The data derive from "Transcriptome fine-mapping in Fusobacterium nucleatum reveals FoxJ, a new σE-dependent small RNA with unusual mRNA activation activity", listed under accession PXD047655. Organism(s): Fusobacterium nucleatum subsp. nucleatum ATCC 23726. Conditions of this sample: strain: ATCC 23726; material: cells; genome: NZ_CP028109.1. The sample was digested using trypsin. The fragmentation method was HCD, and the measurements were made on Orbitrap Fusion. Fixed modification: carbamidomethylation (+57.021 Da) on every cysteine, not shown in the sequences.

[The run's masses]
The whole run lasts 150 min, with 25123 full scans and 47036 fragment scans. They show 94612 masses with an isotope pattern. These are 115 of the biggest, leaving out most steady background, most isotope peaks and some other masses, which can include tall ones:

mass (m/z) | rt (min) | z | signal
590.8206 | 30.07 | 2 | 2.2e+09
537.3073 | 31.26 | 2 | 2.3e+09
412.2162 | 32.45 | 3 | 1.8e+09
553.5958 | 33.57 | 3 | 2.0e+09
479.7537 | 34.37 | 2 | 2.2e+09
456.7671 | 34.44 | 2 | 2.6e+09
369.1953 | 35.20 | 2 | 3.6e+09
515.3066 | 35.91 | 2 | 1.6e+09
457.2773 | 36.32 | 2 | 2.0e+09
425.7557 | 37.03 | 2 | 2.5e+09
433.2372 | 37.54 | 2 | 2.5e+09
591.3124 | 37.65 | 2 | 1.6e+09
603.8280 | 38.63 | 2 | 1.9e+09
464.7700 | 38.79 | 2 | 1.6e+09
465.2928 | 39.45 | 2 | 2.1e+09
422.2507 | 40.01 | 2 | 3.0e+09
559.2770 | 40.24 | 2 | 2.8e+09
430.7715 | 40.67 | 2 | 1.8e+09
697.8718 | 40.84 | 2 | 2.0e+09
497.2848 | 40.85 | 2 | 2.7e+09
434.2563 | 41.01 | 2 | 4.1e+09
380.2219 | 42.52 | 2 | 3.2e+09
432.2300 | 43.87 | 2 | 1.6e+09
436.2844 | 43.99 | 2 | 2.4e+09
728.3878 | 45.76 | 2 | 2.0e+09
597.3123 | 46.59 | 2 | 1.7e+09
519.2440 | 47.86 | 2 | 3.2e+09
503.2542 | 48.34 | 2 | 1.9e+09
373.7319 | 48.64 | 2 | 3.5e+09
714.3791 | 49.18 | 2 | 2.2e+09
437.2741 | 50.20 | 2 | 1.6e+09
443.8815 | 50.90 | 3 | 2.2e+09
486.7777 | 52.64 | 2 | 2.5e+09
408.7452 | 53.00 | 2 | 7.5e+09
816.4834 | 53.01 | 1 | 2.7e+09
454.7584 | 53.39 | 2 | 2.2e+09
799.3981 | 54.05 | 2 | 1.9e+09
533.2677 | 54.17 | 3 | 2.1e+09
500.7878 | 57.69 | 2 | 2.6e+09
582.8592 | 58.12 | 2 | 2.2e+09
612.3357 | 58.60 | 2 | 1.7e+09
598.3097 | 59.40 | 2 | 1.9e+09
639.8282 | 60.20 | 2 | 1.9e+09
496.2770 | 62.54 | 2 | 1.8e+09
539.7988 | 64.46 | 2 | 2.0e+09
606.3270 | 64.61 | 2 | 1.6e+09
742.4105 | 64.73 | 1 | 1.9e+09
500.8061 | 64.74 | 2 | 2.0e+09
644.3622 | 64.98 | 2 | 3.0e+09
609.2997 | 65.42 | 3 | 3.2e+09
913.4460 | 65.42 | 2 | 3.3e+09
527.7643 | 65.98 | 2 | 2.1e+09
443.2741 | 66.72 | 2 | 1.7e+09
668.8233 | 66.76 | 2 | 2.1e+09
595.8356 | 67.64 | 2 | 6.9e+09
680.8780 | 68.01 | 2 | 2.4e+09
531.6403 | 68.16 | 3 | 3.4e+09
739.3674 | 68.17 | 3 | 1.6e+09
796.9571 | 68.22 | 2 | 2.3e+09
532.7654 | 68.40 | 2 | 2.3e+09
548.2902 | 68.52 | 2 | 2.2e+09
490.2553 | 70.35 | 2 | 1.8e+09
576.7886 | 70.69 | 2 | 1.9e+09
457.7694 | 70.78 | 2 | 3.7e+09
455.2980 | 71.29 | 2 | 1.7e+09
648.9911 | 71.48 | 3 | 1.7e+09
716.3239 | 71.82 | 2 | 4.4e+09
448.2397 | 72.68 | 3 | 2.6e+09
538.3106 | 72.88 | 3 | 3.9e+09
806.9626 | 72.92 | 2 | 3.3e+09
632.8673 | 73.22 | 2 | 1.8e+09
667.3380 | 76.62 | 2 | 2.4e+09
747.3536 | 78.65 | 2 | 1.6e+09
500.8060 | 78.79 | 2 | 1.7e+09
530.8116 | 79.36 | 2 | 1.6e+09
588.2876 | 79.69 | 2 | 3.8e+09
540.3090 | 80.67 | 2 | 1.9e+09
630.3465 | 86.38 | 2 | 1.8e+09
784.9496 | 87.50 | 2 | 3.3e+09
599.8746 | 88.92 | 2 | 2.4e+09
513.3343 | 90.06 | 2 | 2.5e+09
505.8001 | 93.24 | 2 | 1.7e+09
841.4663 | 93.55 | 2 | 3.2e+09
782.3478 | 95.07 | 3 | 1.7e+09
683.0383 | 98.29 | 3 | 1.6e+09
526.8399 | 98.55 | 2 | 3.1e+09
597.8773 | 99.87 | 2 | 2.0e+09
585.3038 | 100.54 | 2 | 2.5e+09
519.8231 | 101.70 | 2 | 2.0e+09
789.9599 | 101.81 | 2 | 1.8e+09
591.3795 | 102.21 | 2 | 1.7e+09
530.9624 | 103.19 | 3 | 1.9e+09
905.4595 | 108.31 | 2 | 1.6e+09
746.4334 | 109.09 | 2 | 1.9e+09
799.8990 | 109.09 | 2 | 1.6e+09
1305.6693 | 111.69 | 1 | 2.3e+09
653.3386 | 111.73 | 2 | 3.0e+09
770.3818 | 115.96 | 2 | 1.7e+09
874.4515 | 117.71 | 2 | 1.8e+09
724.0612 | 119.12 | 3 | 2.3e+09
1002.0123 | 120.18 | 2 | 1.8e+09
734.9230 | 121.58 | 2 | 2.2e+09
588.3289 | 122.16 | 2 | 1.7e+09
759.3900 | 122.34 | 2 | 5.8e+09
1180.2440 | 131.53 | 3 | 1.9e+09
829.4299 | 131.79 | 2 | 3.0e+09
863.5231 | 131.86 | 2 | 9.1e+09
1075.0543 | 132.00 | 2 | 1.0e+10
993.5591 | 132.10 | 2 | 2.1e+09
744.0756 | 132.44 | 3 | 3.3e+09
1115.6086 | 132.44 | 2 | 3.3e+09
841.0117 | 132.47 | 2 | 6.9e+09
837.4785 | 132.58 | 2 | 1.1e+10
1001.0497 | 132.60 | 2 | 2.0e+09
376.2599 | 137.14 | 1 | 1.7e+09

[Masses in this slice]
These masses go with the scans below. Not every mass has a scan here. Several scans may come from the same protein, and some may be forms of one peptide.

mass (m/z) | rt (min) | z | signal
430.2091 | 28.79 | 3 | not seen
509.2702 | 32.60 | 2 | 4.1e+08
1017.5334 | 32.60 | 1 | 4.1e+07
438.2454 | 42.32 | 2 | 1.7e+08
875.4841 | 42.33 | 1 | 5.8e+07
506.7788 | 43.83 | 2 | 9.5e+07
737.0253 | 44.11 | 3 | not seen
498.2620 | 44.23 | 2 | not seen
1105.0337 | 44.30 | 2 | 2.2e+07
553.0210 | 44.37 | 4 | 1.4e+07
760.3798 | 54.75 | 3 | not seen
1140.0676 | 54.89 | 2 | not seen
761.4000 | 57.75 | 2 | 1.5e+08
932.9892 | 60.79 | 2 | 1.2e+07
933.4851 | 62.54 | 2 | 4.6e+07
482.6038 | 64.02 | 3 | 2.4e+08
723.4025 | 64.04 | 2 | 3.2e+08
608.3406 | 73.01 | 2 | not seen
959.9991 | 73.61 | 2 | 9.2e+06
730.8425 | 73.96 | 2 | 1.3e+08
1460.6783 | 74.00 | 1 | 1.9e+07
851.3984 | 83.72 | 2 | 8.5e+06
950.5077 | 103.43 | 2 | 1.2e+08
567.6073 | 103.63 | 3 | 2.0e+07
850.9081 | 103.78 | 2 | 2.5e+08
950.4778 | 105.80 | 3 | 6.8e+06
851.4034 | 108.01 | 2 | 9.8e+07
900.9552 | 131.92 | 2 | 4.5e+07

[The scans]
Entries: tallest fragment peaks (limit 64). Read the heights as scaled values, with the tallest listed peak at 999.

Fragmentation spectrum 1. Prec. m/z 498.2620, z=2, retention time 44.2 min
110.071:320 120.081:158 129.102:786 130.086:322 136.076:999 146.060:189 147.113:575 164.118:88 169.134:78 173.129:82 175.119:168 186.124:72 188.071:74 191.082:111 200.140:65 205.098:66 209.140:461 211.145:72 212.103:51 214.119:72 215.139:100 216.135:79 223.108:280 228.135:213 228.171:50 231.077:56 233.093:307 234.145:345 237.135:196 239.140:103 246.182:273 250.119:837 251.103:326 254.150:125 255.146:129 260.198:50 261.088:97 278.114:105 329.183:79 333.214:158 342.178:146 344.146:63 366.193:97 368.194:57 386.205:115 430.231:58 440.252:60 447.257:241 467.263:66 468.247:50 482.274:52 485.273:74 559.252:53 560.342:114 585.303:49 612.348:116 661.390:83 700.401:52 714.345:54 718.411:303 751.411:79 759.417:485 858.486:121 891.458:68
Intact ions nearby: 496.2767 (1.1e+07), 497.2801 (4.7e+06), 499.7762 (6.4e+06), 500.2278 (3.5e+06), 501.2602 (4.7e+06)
Fragment annotation: {"y1 +K": 147.113, "y2 +S": 234.145, "y3 +V": 333.214, "y4 +N": 447.257, "y5 +I": 560.342, "y6 +T": 661.390, "y7 +G": 718.411, "b2 +NY": 278.114, "y1-H2O": 129.102, "y1-NH3": 130.086, "y2-H2O": 216.135, "y4-NH3": 430.231, "y7-H2O": 700.401, "b2-NH3": 261.088, "a2": 250.119, "int(TIN)": 329.183, "int(GTIN)": 386.205, "immonium Y": 136.076}
First choice: NYGTINVSK
Assignment confidence: firm, 99%

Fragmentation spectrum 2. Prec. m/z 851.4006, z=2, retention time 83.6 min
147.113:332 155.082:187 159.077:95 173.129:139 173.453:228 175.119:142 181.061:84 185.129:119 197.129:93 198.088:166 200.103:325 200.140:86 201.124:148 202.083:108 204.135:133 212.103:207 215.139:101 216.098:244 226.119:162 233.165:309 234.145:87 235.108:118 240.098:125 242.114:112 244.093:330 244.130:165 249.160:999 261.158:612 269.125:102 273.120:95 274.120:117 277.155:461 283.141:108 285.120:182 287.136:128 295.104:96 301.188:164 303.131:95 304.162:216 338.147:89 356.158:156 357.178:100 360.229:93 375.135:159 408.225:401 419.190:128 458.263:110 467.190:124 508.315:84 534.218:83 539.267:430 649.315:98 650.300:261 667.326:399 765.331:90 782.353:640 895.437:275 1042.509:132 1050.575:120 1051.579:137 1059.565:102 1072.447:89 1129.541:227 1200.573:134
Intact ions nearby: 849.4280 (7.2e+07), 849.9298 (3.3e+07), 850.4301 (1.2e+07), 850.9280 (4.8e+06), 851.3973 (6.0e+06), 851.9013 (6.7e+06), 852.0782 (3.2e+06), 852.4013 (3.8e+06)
Fragment annotation: {"y1 +K": 147.113, "y2 +N": 261.158, "y3 +F": 408.225, "y4 +M": 539.267, "y5 +Q": 667.326, "y6 +N(+0.98)": 782.353, "y7 +L": 895.437, "y8 +F": 1042.509, "y9 +S": 1129.541, "y10 +A": 1200.573, "b3 +GAA": 200.103, "b4 +S": 287.136, "y2-NH3": 244.130, "y5-NH3": 650.300, "y6-NH3": 765.331, "b4-H2O": 269.125, "int(ASN)": 273.120, "int(SNT-H2O)": 285.120, "int(SNT)": 303.131, "int(LN(+0.98)Q)": 357.178, "int(N(+0.98)QM)": 375.135}
First choice: GAASNTASFLN(+0.98)QMFNK
Assignment confidence: firm, 99%

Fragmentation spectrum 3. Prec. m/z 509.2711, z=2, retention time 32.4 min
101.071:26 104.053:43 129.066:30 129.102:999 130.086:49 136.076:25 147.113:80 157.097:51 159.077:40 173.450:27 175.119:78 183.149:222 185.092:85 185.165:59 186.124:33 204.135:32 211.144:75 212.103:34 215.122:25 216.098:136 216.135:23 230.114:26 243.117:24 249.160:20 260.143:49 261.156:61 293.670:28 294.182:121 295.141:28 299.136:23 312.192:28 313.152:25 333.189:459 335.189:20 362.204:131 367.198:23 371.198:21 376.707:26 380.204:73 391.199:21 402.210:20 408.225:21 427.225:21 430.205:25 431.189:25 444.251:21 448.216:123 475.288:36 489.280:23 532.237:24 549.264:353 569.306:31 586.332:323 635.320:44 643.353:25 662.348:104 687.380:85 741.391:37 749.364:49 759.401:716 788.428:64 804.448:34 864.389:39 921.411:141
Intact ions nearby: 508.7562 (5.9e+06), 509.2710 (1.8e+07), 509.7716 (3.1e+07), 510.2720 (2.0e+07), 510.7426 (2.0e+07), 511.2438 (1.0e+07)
Fragment annotation: {"y1 +R": 175.119, "y4 +NSI": 489.280, "y5 +P": 586.332, "y5++": 293.670, "y6 +T": 687.380, "y7 +T": 788.428, "b2 +GA": 129.066, "b3 +T": 230.114, "y5-NH3": 569.306, "y6-H2O++": 335.189, "b3-H2O": 212.103, "b4-H2O": 313.152, "a2": 101.071}
First choice: GATTTPNSIR
Assignment confidence: good, 90%

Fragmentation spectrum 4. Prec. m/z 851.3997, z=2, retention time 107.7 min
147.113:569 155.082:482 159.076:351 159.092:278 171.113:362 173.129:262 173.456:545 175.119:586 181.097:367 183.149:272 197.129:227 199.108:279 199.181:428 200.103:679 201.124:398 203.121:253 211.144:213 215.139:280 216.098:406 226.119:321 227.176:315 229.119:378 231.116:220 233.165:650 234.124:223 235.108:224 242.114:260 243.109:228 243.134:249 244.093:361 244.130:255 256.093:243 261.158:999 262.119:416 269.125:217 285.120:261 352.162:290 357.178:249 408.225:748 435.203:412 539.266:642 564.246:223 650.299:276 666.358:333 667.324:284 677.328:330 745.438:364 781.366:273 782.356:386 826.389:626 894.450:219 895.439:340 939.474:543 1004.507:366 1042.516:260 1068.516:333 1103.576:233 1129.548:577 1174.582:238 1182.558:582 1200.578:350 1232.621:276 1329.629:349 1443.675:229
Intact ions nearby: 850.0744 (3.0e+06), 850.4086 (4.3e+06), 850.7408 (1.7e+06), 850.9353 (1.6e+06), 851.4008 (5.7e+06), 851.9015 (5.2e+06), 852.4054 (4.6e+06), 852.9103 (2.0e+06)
The same precursor as scan 2, but 24 min later. Shared peaks include that scan's y3, y4, y5, y6, y7, y8, y9 and y10.
Fragment annotation: {"y1 +K": 147.113, "y2 +N": 261.158, "y3 +F": 408.225, "y4 +M": 539.266, "y5 +Q": 667.324, "y6 +N(+0.98)": 782.356, "y7 +L": 895.439, "y8 +F": 1042.516, "y9 +S": 1129.548, "y10 +A": 1200.578, "b3 +GAA": 200.103, "y2-NH3": 244.130, "y5-NH3": 650.299, "y10-H2O": 1182.558, "b4-H2O": 269.125, "int(LN(+0.98)Q)": 357.178}
First choice: GAASNTASFLN(+0.98)QMFNK
Assignment confidence: firm, 98%

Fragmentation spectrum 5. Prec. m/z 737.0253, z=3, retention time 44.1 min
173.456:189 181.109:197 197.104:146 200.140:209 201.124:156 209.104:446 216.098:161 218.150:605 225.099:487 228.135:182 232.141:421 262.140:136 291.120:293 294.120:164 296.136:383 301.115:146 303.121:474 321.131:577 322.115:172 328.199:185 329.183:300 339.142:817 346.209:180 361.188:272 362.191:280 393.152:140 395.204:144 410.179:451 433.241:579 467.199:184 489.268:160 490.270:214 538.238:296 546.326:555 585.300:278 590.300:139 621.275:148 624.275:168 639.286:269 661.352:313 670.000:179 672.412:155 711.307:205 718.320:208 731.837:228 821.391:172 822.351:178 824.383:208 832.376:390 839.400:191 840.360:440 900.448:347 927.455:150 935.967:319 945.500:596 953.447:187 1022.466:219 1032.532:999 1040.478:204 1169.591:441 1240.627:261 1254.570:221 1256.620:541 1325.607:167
Fragment annotation: {"y2 +AK": 218.150, "y3 +Q": 346.209, "y4 +S": 433.241, "y5 +L": 546.326, "y6 +D": 661.352, "y9 +GNI": 945.500, "y10 +S": 1032.532, "y11 +H": 1169.591, "y11++": 585.300, "y12 +S": 1256.620, "y18++": 900.448, "y19++ +A": 935.967, "y20+++ +H": 670.000, "b3 +NSH": 339.142, "b4 +A": 410.179, "b5 +G": 467.199, "b6 +A": 538.238, "b7 +T": 639.286, "b9 +SN": 840.360, "b10 +I": 953.447, "b11 +S": 1040.478, "b15++": 718.320, "b17++ +ID": 832.376, "y2-H2O": 200.140, "y2-NH3": 201.124, "y3-H2O": 328.199, "y3-NH3": 329.183, "y19-NH3++": 927.455, "b3-H2O": 321.131, "b3-NH3": 322.115, "b4-NH3": 393.152, "b5-H2O++": 225.099, "b7-H2O": 621.275, "b9-H2O": 822.351, "b11-H2O": 1022.466, "b13-NH3++": 624.275, "int(HA-CO)": 181.109, "int(HA)": 209.104, "int(SQ)": 216.098, "int(NI)": 228.135, "int(SHA)": 296.136}
First choice: NSHAGATSNISHSGNIDLSQAK
Assignment confidence: firm, 99%

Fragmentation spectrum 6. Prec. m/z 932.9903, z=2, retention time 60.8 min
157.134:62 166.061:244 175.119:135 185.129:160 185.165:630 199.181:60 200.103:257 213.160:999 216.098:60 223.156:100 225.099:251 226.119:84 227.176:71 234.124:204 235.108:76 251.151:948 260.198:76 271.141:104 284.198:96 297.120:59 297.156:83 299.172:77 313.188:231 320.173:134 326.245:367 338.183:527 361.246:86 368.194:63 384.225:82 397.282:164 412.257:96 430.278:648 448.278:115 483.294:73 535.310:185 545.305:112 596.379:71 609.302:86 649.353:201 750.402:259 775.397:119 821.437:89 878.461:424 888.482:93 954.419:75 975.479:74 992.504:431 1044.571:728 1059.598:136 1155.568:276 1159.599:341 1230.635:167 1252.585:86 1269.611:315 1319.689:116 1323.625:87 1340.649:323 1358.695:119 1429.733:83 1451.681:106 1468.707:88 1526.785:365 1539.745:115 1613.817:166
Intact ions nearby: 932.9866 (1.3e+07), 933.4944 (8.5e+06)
Fragment annotation: {"y2 +IK": 260.198, "y3 +T": 361.246, "y4 +S": 448.278, "y5 +S": 535.310, "y6 +N": 649.353, "y7 +T": 750.402, "y8 +A": 821.437, "y9 +G": 878.461, "y10 +N": 992.504, "y11 +Y": 1155.568, "y12 +N": 1269.611, "y13 +A": 1340.649, "y14 +Q": 1468.707, "y15 +A": 1539.745, "b2 +VI": 213.160, "b3 +I": 326.245, "b4 +A": 397.282, "b6 +QA": 596.379, "y10-NH3": 975.479, "y12-NH3": 1252.585, "y13-NH3": 1323.625, "y14-NH3": 1451.681, "a2": 185.165, "int(IA-CO)": 157.134, "int(IA)": 185.129, "int(II-CO)": 199.181, "int(AQ)": 200.103, "int(TN)": 216.098, "int(II)": 227.176, "int(AQA)": 271.141, "int(IAQ)": 313.188, "int(IAQA)": 384.225}
First choice: VIIAQANYNGATNSSTIK
Assignment confidence: firm, 99%

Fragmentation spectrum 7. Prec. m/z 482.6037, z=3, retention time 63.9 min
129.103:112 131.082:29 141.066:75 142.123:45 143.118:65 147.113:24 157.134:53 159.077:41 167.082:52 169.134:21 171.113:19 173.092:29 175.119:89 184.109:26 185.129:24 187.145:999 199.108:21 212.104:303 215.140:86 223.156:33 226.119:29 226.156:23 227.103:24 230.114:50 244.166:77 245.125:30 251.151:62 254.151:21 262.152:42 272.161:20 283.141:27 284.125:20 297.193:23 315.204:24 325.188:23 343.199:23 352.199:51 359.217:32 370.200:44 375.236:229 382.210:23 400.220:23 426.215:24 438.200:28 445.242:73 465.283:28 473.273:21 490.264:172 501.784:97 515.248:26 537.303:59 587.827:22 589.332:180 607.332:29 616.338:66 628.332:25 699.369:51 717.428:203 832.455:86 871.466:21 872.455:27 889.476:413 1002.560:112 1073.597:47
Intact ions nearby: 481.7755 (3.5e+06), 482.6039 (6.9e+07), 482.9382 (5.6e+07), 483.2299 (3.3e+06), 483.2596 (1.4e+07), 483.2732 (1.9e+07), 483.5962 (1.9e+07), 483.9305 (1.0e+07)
Fragment annotation: {"y1 +R": 175.119, "y2 +S": 262.152, "y3 +I": 375.236, "y4 +D": 490.264, "y5 +V": 589.332, "y6 +K": 717.428, "y6++": 359.217, "y7 +D": 832.455, "y8 +G": 889.476, "y8++": 445.242, "y9 +L": 1002.560, "y9++": 501.784, "y10 +A": 1073.597, "y10++": 537.303, "y11++ +T": 587.827, "y12++ +G": 616.338, "b2 +TL": 215.140, "b3 +G": 272.161, "y2-NH3": 245.125, "y8-H2O": 871.466, "y8-NH3": 872.455, "y12-H2O++": 607.332, "b3-H2O": 254.151, "a2": 187.145, "a3": 244.166, "int(GT-CO)": 131.082, "int(GT-H2O)": 141.066, "int(LG-CO)": 143.118, "int(AL-CO)": 157.134, "int(GT)": 159.077, "int(LG)": 171.113, "int(TA)": 173.092, "int(AL)": 185.129, "int(GTA-H2O)": 212.104, "int(GTA)": 230.114, "int(DKV)": 343.199, "int(GDKV)": 400.220}
First choice: TLGTALGDKVDISR
Assignment confidence: firm, 99%
Apparently also in the isolation window: TIHLHFPEGATPK, charge 3, m/z 483.26; its peaks: y1 147.113, b3 352.199, b4 465.283, y5 473.273, y7 699.369

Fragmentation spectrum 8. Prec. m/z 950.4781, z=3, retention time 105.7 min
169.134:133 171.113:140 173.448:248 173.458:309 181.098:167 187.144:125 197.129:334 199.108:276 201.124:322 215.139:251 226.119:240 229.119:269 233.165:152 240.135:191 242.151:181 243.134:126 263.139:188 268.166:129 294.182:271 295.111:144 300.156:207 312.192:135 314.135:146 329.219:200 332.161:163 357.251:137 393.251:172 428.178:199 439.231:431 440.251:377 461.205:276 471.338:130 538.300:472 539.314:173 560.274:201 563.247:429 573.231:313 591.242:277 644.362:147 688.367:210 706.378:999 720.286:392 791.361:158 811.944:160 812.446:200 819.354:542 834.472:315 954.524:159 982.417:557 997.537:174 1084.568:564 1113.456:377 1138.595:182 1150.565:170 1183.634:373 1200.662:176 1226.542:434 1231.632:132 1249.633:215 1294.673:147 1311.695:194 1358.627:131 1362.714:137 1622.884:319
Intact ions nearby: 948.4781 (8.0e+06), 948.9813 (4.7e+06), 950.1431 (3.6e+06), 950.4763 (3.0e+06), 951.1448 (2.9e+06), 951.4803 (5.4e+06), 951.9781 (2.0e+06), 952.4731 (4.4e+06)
Fragment annotation: {"y8++": 439.231, "b2 +ID": 229.119, "b11": 1150.565, "y26-NH3++": 1358.627, "b4-H2O": 461.205, "a2": 201.124}
First choice: IDYSGNKSTALATDFGQVTNETSGTIR at M+3
Assignment confidence: tentative, 45%

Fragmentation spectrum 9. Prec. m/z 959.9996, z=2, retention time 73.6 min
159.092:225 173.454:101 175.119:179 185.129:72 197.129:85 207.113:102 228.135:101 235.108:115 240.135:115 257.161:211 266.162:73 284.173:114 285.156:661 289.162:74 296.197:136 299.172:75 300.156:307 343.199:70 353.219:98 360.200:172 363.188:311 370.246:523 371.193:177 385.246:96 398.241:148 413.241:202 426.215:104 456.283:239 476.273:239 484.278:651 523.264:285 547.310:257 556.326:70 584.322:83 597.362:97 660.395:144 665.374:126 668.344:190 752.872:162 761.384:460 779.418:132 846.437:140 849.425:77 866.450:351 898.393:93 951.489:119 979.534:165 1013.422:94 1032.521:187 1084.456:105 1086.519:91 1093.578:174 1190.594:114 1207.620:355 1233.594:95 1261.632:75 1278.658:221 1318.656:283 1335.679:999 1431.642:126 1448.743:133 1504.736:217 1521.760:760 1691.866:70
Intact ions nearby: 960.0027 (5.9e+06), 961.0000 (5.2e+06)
Fragment annotation: {"y1 +R": 175.119, "y2 +N": 289.162, "y3 +A": 360.200, "y4 +Y": 523.264, "y5 +K(+14.02)": 665.374, "y6 +N": 779.418, "y7 +S": 866.450, "y8 +L": 979.534, "y9 +N": 1093.578, "y10 +N": 1207.620, "y11 +A": 1278.658, "y12 +G": 1335.679, "y12++": 668.344, "y13 +W": 1521.760, "y13++": 761.384, "y15 +GI": 1691.866, "y15++": 846.437, "b3 +AGV": 228.135, "b4 +G": 285.156, "b5 +I": 398.241, "b6 +W": 584.322, "y7-NH3": 849.425, "y10-NH3": 1190.594, "y11-NH3": 1261.632, "y12-NH3": 1318.656, "y13-NH3": 1504.736, "y13-NH3++": 752.872, "a4": 257.161, "a5": 370.246, "a6": 556.326, "prec-NH3++": 951.489, "int(YA-CO)": 207.113, "int(YA)": 235.108, "immonium W": 159.092}
First choice: AGVGIWGANNLSNK(+14.02)YANR
Assignment confidence: good, 90%

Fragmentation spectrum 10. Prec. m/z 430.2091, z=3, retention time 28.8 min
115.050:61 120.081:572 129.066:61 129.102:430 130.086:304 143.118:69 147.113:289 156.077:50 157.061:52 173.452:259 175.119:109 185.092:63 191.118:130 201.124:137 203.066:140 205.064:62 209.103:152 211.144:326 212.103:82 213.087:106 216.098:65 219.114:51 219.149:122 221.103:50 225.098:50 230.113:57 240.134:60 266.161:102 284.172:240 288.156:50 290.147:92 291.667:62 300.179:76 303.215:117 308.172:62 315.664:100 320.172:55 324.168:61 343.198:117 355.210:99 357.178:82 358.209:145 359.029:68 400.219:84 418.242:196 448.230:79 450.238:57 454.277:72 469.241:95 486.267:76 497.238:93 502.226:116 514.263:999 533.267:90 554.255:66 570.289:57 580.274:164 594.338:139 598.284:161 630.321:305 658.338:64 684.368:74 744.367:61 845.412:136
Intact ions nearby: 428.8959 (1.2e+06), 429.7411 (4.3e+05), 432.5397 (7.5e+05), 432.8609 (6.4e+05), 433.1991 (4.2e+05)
Fragment annotation: {"y1 +K": 147.113, "y2 +R": 303.215, "y3 +D": 418.242, "y4 +D": 533.267, "y5 +P": 630.321, "y5++": 315.664, "y6 +N": 744.367, "y7 +T": 845.412, "b2 +SD": 203.066, "y1-H2O": 129.102, "y1-NH3": 130.086, "a3": 288.156, "int(LQT)": 343.198, "int(DLQ)": 357.178}
First choice: SDLQTNPDDRK
Assignment confidence: firm, 99%

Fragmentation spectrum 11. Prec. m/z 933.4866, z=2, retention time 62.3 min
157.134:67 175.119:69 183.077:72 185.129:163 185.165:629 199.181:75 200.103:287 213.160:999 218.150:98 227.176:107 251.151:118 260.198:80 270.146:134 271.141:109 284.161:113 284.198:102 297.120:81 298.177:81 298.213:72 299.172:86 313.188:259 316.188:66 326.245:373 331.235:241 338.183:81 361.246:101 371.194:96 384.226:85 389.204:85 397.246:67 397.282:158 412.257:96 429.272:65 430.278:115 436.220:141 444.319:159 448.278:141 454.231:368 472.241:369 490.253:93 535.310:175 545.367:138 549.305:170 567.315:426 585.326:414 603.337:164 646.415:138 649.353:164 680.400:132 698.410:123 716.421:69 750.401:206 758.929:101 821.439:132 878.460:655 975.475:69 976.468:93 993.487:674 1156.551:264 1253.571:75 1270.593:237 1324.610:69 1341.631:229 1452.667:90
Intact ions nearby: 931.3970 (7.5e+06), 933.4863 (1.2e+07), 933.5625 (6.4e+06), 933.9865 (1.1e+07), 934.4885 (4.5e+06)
Compared with scan 6, the neutral mass is about 0.99 Da heavier. The peaks in common include that scan's y2, y3, y4, y5, y6, y7, y8 and y9. Shifted by that mass: that scan's y10 to 993.487, y11 to 1156.551, y12 to 1270.593, y13 to 1341.631.
Fragment annotation: {"y2 +IK": 260.198, "y3 +T": 361.246, "y4 +S": 448.278, "y5 +S": 535.310, "y6 +N": 649.353, "y7 +T": 750.401, "y8 +A": 821.439, "y9 +G": 878.460, "y10 +N(+0.98)": 993.487, "y11 +Y": 1156.551, "y12 +N": 1270.593, "y13 +A": 1341.631, "b2 +VI": 213.160, "b3 +I": 326.245, "b4 +A": 397.282, "y10-H2O": 975.475, "y10-NH3": 976.468, "y12-NH3": 1253.571, "y13-NH3": 1324.610, "y14-NH3": 1452.667, "a2": 185.165, "int(IA-CO)": 157.134, "int(IA)": 185.129, "int(II-CO)": 199.181, "int(AQ)": 200.103, "int(II)": 227.176, "int(AQA)": 271.141, "int(IIA)": 298.213, "int(IAQ)": 313.188, "int(IAQA)": 384.226, "int(SSTI)": 389.204}
First choice: VIIAQANYN(+0.98)GATNSSTIK
Assignment confidence: firm, 99%

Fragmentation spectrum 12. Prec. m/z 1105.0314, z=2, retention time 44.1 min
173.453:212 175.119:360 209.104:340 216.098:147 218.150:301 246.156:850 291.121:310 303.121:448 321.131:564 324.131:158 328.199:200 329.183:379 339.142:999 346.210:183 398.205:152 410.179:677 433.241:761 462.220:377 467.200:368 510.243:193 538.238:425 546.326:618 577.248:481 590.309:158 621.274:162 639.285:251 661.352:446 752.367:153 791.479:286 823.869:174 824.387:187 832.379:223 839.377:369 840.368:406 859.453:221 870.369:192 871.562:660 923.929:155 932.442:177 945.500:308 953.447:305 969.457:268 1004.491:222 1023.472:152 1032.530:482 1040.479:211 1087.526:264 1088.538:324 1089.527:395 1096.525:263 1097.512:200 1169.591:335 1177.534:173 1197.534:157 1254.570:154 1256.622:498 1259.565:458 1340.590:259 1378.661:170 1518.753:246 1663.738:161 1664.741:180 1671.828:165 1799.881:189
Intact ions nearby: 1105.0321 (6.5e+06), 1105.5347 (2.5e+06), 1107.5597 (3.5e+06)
The same neutral mass as scan 5, in a different charge state and at about the same time. Recurring here: that scan's y3, y4, y5, y6, y9, y10, y11 and y12.
Fragment annotation: {"y2 +AK": 218.150, "y3 +Q": 346.210, "y4 +S": 433.241, "y5 +L": 546.326, "y6 +D": 661.352, "y9 +GNI": 945.500, "y10 +S": 1032.530, "y11 +H": 1169.591, "y12 +S": 1256.622, "y16": 1671.828, "y18 +GA": 1799.881, "y20++ +HA": 1004.491, "b3 +NSH": 339.142, "b4 +A": 410.179, "b5 +G": 467.200, "b6 +A": 538.238, "b7 +T": 639.285, "b9 +SN": 840.368, "b10 +I": 953.447, "b11 +S": 1040.479, "b12 +H": 1177.534, "b17": 1663.738, "b17++": 832.379, "b19++ +LS": 932.442, "y3-H2O": 328.199, "y3-NH3": 329.183, "b3-H2O": 321.131, "b7-H2O": 621.274, "b17-NH3++": 823.869, "b19-NH3++": 923.929, "b21-NH3++": 1023.472, "a6": 510.243, "prec-NH3++": 1096.525, "int(HA)": 209.104, "int(SQ)": 216.098, "b17 13C": 1664.741}
First choice: NSHAGATSNISHSGNIDLSQAK
Assignment confidence: firm, 99%

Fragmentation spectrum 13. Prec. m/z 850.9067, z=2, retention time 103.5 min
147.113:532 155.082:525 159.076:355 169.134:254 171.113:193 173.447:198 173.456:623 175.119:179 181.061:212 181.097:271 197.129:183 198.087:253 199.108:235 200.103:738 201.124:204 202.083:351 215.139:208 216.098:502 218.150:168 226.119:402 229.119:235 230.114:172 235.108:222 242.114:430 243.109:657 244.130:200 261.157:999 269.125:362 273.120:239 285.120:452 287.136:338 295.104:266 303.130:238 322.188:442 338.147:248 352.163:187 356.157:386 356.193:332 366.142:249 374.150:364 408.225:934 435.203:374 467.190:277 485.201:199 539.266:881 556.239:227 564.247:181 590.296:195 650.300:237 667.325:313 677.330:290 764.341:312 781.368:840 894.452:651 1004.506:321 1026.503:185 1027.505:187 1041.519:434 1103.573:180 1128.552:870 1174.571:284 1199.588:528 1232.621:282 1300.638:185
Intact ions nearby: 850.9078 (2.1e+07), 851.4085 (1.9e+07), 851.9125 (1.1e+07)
Compared with scan 4, this peptide measures about 0.99 Da lighter. Shared peaks include scan 4's b3, y1, y2, y3, y4 and y5. Shifted by that mass: scan 4's y6 to 781.368, y7 to 894.452, y8 to 1041.519, y9 to 1128.552, y10 to 1199.588.
Fragment annotation: {"y1 +K": 147.113, "y2 +N": 261.157, "y3 +F": 408.225, "y4 +M": 539.266, "y5 +Q": 667.325, "y6 +N": 781.368, "y7 +L": 894.452, "y8 +F": 1041.519, "y9 +S": 1128.552, "y10 +A": 1199.588, "y11 +T": 1300.638, "b3 +GAA": 200.103, "b4 +S": 287.136, "y2-NH3": 244.130, "y5-NH3": 650.300, "y6-NH3": 764.341, "b4-H2O": 269.125, "b6-NH3": 485.201, "b7-NH3": 556.239, "int(AS)": 159.076, "int(NT-H2O)": 198.087, "int(SN)": 202.083, "int(NT)": 216.098, "int(AAS)": 230.114, "int(SF)": 235.108, "int(NQ)": 243.109, "int(ASN)": 273.120, "int(SNT-H2O)": 285.120, "int(SNT)": 303.130, "int(LNQ)": 356.193, "int(NQM)": 374.150}
First choice: GAASNTASFLNQMFNK
Assignment confidence: firm, 99%
Apparently also in the isolation window: GNPTVEVDVILECGAK, charge 2, m/z 850.93; its peaks: y2 218.150, y4 435.203, y5 564.247, y6 677.330, y9 1004.506, y10 1103.573, y11 1232.621

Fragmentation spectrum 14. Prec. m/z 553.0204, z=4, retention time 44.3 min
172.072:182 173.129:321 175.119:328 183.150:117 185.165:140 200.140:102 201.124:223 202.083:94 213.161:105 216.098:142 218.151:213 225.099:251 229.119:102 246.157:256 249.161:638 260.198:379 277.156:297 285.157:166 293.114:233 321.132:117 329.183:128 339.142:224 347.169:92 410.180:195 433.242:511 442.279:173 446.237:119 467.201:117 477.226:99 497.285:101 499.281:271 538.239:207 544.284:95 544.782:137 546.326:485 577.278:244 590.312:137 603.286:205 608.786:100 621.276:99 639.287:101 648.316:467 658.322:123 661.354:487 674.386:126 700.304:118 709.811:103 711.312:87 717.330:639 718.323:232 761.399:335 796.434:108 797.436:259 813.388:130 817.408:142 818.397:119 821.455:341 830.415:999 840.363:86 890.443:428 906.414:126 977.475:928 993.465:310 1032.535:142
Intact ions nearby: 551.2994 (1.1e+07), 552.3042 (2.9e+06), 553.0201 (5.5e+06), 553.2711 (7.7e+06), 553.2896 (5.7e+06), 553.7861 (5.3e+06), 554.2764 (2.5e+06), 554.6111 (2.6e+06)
Same neutral mass as scan 5, at another charge and at about the same time. The peaks in common include scan 5's b7, b9, b15++, y2, y4, y5, y6 and y10.
Fragment annotation: {"y2 +AK": 218.151, "y4 +SQ": 433.242, "y5 +L": 546.326, "y6 +D": 661.354, "y10": 1032.535, "b2 +NS": 202.083, "b3 +H": 339.142, "b4 +A": 410.180, "b5 +G": 467.201, "b6 +A": 538.239, "b7 +T": 639.287, "b9 +SN": 840.363, "b10++ +I": 477.226, "b15++": 718.323, "y2-H2O": 200.140, "y2-NH3": 201.124, "y3-NH3": 329.183, "b3-H2O": 321.132, "b5-H2O++": 225.099, "b7-H2O": 621.276, "b15-NH3++": 709.811, "int(GNI)": 285.157}
First choice: NSHAGATSNISHSGNIDLSQAK
Assignment confidence: firm, 99%

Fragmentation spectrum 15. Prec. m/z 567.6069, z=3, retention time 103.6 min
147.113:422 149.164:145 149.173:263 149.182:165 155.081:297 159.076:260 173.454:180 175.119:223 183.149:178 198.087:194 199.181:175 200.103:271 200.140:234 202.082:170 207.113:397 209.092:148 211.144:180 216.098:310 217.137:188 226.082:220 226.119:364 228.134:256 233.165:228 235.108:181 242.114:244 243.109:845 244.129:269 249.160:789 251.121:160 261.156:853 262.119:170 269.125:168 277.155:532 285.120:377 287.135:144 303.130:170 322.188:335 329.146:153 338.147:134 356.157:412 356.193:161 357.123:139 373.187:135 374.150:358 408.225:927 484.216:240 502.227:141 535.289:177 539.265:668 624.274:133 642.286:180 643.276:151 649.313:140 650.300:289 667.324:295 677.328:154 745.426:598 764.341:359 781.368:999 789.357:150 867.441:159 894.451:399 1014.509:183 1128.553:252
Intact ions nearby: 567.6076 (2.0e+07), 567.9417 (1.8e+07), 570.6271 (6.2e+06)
The same neutral mass as scan 13, at another charge and at about the same time. The peaks in common include that scan's y1, y2, y3, y4, y5, y6, y7 and y9.
Fragment annotation: {"y1 +K": 147.113, "y2 +N": 261.156, "y3 +F": 408.225, "y4 +M": 539.265, "y5 +Q": 667.324, "y6 +N": 781.368, "y7 +L": 894.451, "y9 +SF": 1128.553, "b3 +GAA": 200.103, "b4 +S": 287.135, "b6 +NT": 502.227, "y2-NH3": 244.129, "y5-NH3": 650.300, "y6-NH3": 764.341, "b4-H2O": 269.125, "b6-H2O": 484.216, "b8-H2O": 642.286, "b9-H2O": 789.357, "int(SNT-H2O)": 285.120, "int(SNT)": 303.130, "int(LNQ)": 356.193, "int(NQM)": 374.150}
First choice: GAASNTASFLNQMFNK
Assignment confidence: firm, 99%

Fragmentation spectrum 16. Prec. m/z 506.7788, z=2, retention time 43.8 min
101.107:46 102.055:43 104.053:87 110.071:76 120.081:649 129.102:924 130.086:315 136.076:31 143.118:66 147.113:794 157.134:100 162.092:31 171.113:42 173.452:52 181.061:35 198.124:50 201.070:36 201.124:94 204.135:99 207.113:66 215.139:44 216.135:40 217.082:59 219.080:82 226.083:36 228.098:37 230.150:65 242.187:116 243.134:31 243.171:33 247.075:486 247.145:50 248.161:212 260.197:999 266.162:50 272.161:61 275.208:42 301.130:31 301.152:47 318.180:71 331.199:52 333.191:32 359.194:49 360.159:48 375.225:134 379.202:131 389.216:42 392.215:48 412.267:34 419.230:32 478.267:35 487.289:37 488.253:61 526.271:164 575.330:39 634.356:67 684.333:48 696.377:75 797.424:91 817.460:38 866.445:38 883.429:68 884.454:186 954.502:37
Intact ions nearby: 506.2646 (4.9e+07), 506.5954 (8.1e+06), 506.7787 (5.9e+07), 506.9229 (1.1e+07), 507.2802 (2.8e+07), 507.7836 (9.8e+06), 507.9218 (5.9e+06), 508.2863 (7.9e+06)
Fragment annotation: {"y1 +K": 147.113, "y2 +T": 248.161, "y3 +M": 379.202, "y4 +F": 526.271, "y6 +GI": 696.377, "y7 +T": 797.424, "y8 +S": 884.454, "b2 +KS": 216.135, "b5 +TGI": 487.289, "b6 +F": 634.356, "b8 +MT": 866.445, "y1-H2O": 129.102, "y1-NH3": 130.086, "y2-H2O": 230.150, "b2-H2O": 198.124, "a1": 101.107, "int(TGI)": 272.161, "int(GIF)": 318.180, "int(STGI)": 359.194, "int(TGIF)": 419.230, "immonium M": 104.053, "immonium F": 120.081}
First choice: KSTGIFMTK
Assignment confidence: firm, 99%

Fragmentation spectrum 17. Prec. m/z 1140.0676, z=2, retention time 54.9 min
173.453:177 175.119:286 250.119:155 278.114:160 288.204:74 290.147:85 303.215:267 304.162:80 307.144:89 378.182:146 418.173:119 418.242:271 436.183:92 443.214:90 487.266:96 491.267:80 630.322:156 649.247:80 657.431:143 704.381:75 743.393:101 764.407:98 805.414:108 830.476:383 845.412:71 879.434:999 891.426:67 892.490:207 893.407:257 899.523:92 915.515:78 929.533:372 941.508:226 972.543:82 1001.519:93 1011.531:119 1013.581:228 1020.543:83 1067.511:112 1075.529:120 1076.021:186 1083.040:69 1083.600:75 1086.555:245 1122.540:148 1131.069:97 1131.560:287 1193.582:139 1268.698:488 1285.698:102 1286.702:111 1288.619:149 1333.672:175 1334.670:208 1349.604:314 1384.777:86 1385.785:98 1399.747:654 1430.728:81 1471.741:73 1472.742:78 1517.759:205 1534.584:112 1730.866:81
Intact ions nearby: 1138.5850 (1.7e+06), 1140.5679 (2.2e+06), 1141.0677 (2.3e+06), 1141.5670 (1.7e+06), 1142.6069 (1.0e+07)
Relative to scan 10, the neutral mass is about 990.52 Da heavier. Shared peaks include scan 10's y2, y3, y5 and y7. Moved by the same mass: scan 10's b2 to 1193.582 (b11 here).
Fragment annotation: {"y2 +RK": 303.215, "y3 +D": 418.242, "y5 +PD": 630.322, "y7 +TN": 845.412, "y9 +LQ": 1086.555, "y11 +SD": 1288.619, "y12 +K(+14.02)": 1430.728, "y13 +S": 1517.759, "y15 +NV": 1730.866, "y18++ +GTI": 1001.519, "y19++ +Y": 1083.040, "b2 +NY": 278.114, "b4 +GT": 436.183, "b11": 1193.582, "b4-H2O": 418.173, "a2": 250.119, "a3": 307.144, "prec-H2O++": 1131.069, "prec-NH3++": 1131.560}
First choice: NYGTINVSK(+14.02)SDLQTNPDDRK
Assignment confidence: good, 90%

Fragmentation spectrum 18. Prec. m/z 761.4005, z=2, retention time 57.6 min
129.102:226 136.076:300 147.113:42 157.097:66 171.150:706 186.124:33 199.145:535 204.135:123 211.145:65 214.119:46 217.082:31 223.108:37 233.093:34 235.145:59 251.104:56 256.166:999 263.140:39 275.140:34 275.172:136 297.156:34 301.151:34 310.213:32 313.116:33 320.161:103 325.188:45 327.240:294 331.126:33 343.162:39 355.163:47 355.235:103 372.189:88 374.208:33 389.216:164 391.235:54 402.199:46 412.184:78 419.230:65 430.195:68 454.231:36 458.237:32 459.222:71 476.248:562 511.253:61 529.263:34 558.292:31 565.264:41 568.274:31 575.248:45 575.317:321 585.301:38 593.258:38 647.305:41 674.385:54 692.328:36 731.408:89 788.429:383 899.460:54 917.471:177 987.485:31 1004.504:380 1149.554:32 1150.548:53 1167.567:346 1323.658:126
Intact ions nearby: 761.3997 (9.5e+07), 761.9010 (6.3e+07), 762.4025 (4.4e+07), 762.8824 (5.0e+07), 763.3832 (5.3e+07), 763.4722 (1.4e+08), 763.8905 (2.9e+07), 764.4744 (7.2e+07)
Fragment annotation: {"y1 +K": 147.113, "y2 +G": 204.135, "y3 +A": 275.172, "y4 +N": 389.216, "y5 +S": 476.248, "y6 +V": 575.317, "y7 +V": 674.385, "y8 +G": 731.408, "y9 +G": 788.429, "y10 +E": 917.471, "y11 +S": 1004.504, "y12 +Y": 1167.567, "y14 +GV": 1323.658, "b2 +VV": 199.145, "b3 +G": 256.166, "b4 +V": 355.235, "y1-H2O": 129.102, "y2-H2O": 186.124, "y4-NH3": 372.189, "y5-H2O": 458.237, "y5-NH3": 459.222, "y6-NH3": 558.292, "y10-H2O": 899.460, "y11-NH3": 987.485, "y12-H2O": 1149.554, "y12-NH3": 1150.548, "a2": 171.150, "a4": 327.240, "int(VG)": 157.097, "int(GGV)": 214.119, "int(SE)": 217.082, "int(YS-CO)": 223.108, "int(YS-H2O)": 233.093, "int(VY-CO)": 235.145, "int(YS)": 251.104, "int(VY)": 263.140, "int(VSN)": 301.151, "int(GVY)": 320.161, "int(SEGG)": 331.126, "int(EGGV)": 343.162, "int(VGVY)": 419.230, "immonium Y": 136.076}
First choice: VVGVYSEGGVVSNAGK
Assignment confidence: firm, 99%

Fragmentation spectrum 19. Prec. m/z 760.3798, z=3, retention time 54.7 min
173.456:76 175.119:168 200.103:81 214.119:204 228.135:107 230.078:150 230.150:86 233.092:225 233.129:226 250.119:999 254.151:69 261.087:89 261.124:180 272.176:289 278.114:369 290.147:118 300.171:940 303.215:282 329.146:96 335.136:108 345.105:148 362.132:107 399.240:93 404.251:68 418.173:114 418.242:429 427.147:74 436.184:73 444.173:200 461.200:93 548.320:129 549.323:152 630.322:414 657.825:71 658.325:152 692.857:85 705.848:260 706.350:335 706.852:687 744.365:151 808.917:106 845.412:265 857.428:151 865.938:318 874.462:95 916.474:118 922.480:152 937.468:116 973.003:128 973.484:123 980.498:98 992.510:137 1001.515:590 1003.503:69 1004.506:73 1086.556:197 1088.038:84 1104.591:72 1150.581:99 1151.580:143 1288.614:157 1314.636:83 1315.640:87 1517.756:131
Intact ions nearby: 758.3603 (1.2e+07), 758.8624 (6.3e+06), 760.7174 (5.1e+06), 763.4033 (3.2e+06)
The same neutral mass as scan 17, in a different charge state and at about the same time. Recurring here: scan 17's y2, y3, y5, y7, y9, y11, y13 and y18++.
Fragment annotation: {"y2 +RK": 303.215, "y3 +D": 418.242, "y5 +PD": 630.322, "y6 +N": 744.365, "y7 +T": 845.412, "y9 +LQ": 1086.556, "y11 +SD": 1288.614, "y13 +SK(+14.02)": 1517.756, "y14++ +V": 808.917, "y15++ +N": 865.938, "y16++ +I": 922.480, "y17++ +T": 973.003, "y18++ +G": 1001.515, "b2 +NY": 278.114, "b3 +G": 335.136, "b4 +T": 436.184, "y15-NH3++": 857.428, "y18-H2O++": 992.510, "b2-NH3": 261.087, "b4-H2O": 418.173, "a2": 250.119, "int(NV)": 214.119, "int(IN)": 228.135, "int(SK(+14.02))": 230.150}
First choice: NYGTINVSK(+14.02)SDLQTNPDDRK
Assignment confidence: good, 85%

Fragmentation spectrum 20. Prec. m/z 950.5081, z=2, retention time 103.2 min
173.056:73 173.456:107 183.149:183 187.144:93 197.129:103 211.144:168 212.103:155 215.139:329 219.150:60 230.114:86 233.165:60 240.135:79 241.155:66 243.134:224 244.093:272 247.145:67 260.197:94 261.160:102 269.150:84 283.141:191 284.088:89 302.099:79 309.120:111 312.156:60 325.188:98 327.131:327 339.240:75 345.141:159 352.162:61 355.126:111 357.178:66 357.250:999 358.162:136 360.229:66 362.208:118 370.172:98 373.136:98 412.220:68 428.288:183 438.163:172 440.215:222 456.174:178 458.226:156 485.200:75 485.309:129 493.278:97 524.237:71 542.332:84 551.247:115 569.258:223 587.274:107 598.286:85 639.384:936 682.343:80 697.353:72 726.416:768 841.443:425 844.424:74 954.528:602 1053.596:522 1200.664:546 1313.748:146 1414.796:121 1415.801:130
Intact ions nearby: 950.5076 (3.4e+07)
Fragment annotation: {"y2 +IK": 260.197, "y3 +P": 357.250, "y4 +A": 428.288, "y5 +G": 485.309, "y6 +G": 542.332, "y7 +P": 639.384, "y8 +S": 726.416, "y9 +D": 841.443, "y10 +L": 954.528, "y11 +V": 1053.596, "y12 +F": 1200.664, "y13 +L": 1313.748, "y14 +T": 1414.796, "b2 +LE": 243.134, "b3 +D": 358.162, "b6 +GAT": 587.274, "y3-H2O": 339.240, "y9-H2O++": 412.220, "b6-H2O": 569.258, "b7-H2O": 682.343, "a2": 215.139, "int(DG)": 173.056, "int(PI-CO)": 183.149, "int(PI)": 211.144, "int(PGG)": 212.103, "int(FV-CO)": 219.150, "int(GAT)": 230.114, "int(LF-CO)": 233.165, "int(DGA)": 244.093, "int(FV)": 247.145, "int(LF)": 261.160, "int(PGGA)": 283.141, "int(EDG-H2O)": 284.088, "int(EDG)": 302.099, "int(DGAT)": 345.141, "int(LFV)": 360.229, "int(TLF)": 362.208, "int(EDGA)": 373.136, "int(PGGAPI)": 493.278, "y14 13C": 1415.801}
First choice: LEDGATLFVLDSPGGAPIK
Assignment confidence: firm, 99%

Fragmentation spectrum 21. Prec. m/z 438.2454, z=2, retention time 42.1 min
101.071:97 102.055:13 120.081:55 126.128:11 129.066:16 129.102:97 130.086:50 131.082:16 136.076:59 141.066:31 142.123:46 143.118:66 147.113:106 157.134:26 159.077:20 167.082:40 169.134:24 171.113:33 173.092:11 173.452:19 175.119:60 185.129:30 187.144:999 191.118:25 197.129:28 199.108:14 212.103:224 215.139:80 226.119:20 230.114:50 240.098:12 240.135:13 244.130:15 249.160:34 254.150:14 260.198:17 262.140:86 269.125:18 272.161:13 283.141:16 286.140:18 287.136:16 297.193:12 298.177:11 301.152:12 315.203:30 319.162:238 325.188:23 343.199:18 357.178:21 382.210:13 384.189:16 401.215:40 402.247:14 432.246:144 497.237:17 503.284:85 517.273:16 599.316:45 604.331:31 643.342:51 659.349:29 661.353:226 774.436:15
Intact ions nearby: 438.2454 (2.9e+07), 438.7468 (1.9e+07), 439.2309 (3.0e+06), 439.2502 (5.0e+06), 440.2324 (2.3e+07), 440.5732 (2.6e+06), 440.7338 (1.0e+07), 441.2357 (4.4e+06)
Relative to scan 7, this peptide measures about 570.31 Da lighter. Recurring here: scan 7's b2 and b3. Shifted by that mass: that scan's y6 to 147.113 (y1 here), y7 to 262.140 (y2 here), y8 to 319.162 (y3 here), y9 to 432.246 (y4 here), y10 to 503.284 (y5 here).
Fragment annotation: {"y1 +K": 147.113, "y2 +D": 262.140, "y3 +G": 319.162, "y4 +L": 432.246, "y5 +A": 503.284, "y6 +T": 604.331, "y7 +G": 661.353, "y8 +L": 774.436, "b2 +TL": 215.139, "b3 +G": 272.161, "y1-H2O": 129.102, "y1-NH3": 130.086, "y2-H2O": 244.130, "y3-H2O": 301.152, "y7-H2O": 643.342, "b2-H2O": 197.129, "b3-H2O": 254.150, "a2": 187.144, "int(GT-CO)": 131.082, "int(GT-H2O)": 141.066, "int(LG-CO)": 143.118, "int(AL-CO)": 157.134, "int(GT)": 159.077, "int(LG)": 171.113, "int(TA)": 173.092, "int(AL)": 185.129, "int(GTA-H2O)": 212.103, "int(GTA)": 230.114, "int(LGD)": 286.140, "int(LGTA)": 343.199, "int(ALGD)": 357.178}
First choice: TLGTALGDK
Assignment confidence: firm, 99%

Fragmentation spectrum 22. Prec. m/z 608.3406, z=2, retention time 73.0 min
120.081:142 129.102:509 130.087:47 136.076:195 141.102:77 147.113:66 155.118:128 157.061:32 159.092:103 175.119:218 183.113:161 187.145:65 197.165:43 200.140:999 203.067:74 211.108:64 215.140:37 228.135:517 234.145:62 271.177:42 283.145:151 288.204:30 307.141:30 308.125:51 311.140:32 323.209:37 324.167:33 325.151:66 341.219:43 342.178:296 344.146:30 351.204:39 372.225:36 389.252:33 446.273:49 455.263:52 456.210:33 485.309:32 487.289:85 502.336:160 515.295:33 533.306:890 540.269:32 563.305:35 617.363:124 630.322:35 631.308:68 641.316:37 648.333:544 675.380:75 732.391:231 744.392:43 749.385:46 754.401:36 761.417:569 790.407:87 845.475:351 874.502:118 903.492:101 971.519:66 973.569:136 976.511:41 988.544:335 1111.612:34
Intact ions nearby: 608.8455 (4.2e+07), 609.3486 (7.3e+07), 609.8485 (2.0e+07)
Fragment annotation: {"y1 +R": 175.119, "y2 +I": 288.204, "y3 +T": 389.252, "y4 +G": 446.273, "y5 +S": 533.306, "y6 +N(+0.98)": 648.333, "y7 +L": 761.417, "y8 +I": 874.502, "y9 +N": 988.544, "b2 +NI": 228.135, "b3 +N": 342.178, "b4 +I": 455.263, "y2-NH3": 271.177, "y3-NH3": 372.225, "y5-H2O": 515.295, "y6-H2O": 630.322, "y6-NH3": 631.308, "y7-NH3": 744.392, "y9-NH3": 971.519, "b2-NH3": 211.108, "b3-H2O": 324.167, "b3-NH3": 325.151, "a2": 200.140, "int(TI-CO)": 187.145, "int(N(+0.98)S)": 203.067, "int(TI)": 215.140, "int(INI)": 341.219}
First choice: NINILN(+0.98)SGTIR
Assignment confidence: firm, 99%

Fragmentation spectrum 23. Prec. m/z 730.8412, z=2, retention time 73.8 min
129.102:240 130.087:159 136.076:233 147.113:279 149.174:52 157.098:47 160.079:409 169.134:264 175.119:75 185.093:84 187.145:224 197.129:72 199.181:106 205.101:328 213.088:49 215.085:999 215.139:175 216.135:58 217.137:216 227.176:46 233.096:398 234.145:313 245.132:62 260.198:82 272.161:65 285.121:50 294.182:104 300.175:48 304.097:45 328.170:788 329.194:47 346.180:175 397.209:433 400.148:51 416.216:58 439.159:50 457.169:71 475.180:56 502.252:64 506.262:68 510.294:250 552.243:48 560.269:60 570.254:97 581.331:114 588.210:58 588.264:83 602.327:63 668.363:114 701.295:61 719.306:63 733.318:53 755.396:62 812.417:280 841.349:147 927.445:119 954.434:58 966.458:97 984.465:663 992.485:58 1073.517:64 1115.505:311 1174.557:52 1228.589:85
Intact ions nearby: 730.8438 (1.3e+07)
Fragment annotation: {"y1 +K": 147.113, "y2 +S": 234.145, "y3 +Y": 397.209, "y4 +L": 510.294, "y5 +A": 581.331, "y6 +S": 668.363, "y7 +S": 755.396, "y8 +G": 812.417, "y9 +D": 927.445, "y10 +G": 984.465, "y11 +M": 1115.505, "y12 +L": 1228.589, "b2 +MT": 233.096, "b3 +L": 346.180, "y1-H2O": 129.102, "y1-NH3": 130.087, "y2-H2O": 216.135, "y10-H2O": 966.458, "b2-H2O": 215.085, "b3-H2O": 328.170, "a2": 205.101, "int(TL-CO)": 187.145, "int(TL-H2O)": 197.129, "int(TL)": 215.139, "int(LM-CO)": 217.137, "int(LM)": 245.132, "int(SAL)": 272.161, "int(MGD)": 304.097, "immonium Y": 136.076}
First choice: MTLMGDGSSALYSK
Assignment confidence: firm, 99%

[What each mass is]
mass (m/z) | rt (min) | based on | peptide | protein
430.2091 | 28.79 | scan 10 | SDLQTNPDDRK | Autotransporter beta-domain protein (D5RDJ8)
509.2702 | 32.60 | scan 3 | GATTTPNSIR | Autotransporter beta-domain protein (D5RDJ8)
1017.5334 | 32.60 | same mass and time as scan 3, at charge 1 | GATTTPNSIR | Autotransporter beta-domain protein (D5RDJ8)
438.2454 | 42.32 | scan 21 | TLGTALGDK | Autotransporter beta-domain protein (D5RDJ8)
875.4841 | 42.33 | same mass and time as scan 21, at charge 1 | TLGTALGDK | Autotransporter beta-domain protein (D5RDJ8)
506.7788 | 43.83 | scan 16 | KSTGIFMTK | Autotransporter beta-domain protein (D5RDJ8)
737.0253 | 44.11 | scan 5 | NSHAGATSNISHSGNIDLSQAK | Autotransporter beta-domain protein (D5RDJ8)
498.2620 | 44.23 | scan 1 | NYGTINVSK | Autotransporter beta-domain protein (D5RDJ8)
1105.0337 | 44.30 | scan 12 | NSHAGATSNISHSGNIDLSQAK | Autotransporter beta-domain protein (D5RDJ8)
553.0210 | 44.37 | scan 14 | NSHAGATSNISHSGNIDLSQAK | Autotransporter beta-domain protein (D5RDJ8)
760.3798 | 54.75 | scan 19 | NYGTINVSK(+14.02)SDLQTNPDDRK | Autotransporter beta-domain protein (D5RDJ8)
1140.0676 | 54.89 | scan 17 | NYGTINVSK(+14.02)SDLQTNPDDRK | Autotransporter beta-domain protein (D5RDJ8)
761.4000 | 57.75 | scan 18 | VVGVYSEGGVVSNAGK | Autotransporter beta-domain protein (D5RDJ8)
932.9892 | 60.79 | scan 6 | VIIAQANYNGATNSSTIK | Autotransporter beta-domain protein (D5RDJ8)
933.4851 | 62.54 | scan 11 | VIIAQANYN(+0.98)GATNSSTIK | Autotransporter beta-domain protein (D5RDJ8)
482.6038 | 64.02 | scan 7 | TLGTALGDKVDISR | Autotransporter beta-domain protein (D5RDJ8)
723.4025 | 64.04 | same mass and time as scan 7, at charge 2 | TLGTALGDKVDISR | Autotransporter beta-domain protein (D5RDJ8)
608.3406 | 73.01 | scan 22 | NINILN(+0.98)SGTIR | Autotransporter beta-domain protein (D5RDJ8)
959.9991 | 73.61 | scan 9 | AGVGIWGANNLSNK(+14.02)YANR | Autotransporter beta-domain protein (D5RDJ8)
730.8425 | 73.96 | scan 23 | MTLMGDGSSALYSK | Autotransporter beta-domain protein (D5RDJ8)
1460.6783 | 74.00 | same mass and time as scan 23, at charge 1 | MTLMGDGSSALYSK | Autotransporter beta-domain protein (D5RDJ8)
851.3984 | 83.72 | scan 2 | GAASNTASFLN(+0.98)QMFNK | Autotransporter beta-domain protein (D5RDJ8)
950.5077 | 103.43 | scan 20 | LEDGATLFVLDSPGGAPIK | Autotransporter beta-domain protein (D5RDJ8)
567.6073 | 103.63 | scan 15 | GAASNTASFLNQMFNK | Autotransporter beta-domain protein (D5RDJ8)
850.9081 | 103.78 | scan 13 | GAASNTASFLNQMFNK | Autotransporter beta-domain protein (D5RDJ8)
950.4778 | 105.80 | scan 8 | IDYSGNKSTALATDFGQVTNETSGTIR at M+3 (only a guess) | Autotransporter beta-domain protein (D5RDJ8), if the peptide is right
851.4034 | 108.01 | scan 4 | GAASNTASFLN(+0.98)QMFNK | Autotransporter beta-domain protein (D5RDJ8)
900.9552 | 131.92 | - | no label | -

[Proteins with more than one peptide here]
- Scans 1, 2, 3, 4, 5, 6, 7, 9, 10, 11, 12, 13, 14, 15, 16, 17, 18, 19, 20, 21, 22 and 23: 15 peptides of Autotransporter beta-domain protein (HMPREF0397_1283, D5RDJ8). These scans cover residues 909-924, 937-955, 961-974, 1031-1048, 1109-1137, 1152-1182, 1321-1350 and 1662-1691 of its 2368 residues. Scan 8 may belong here too.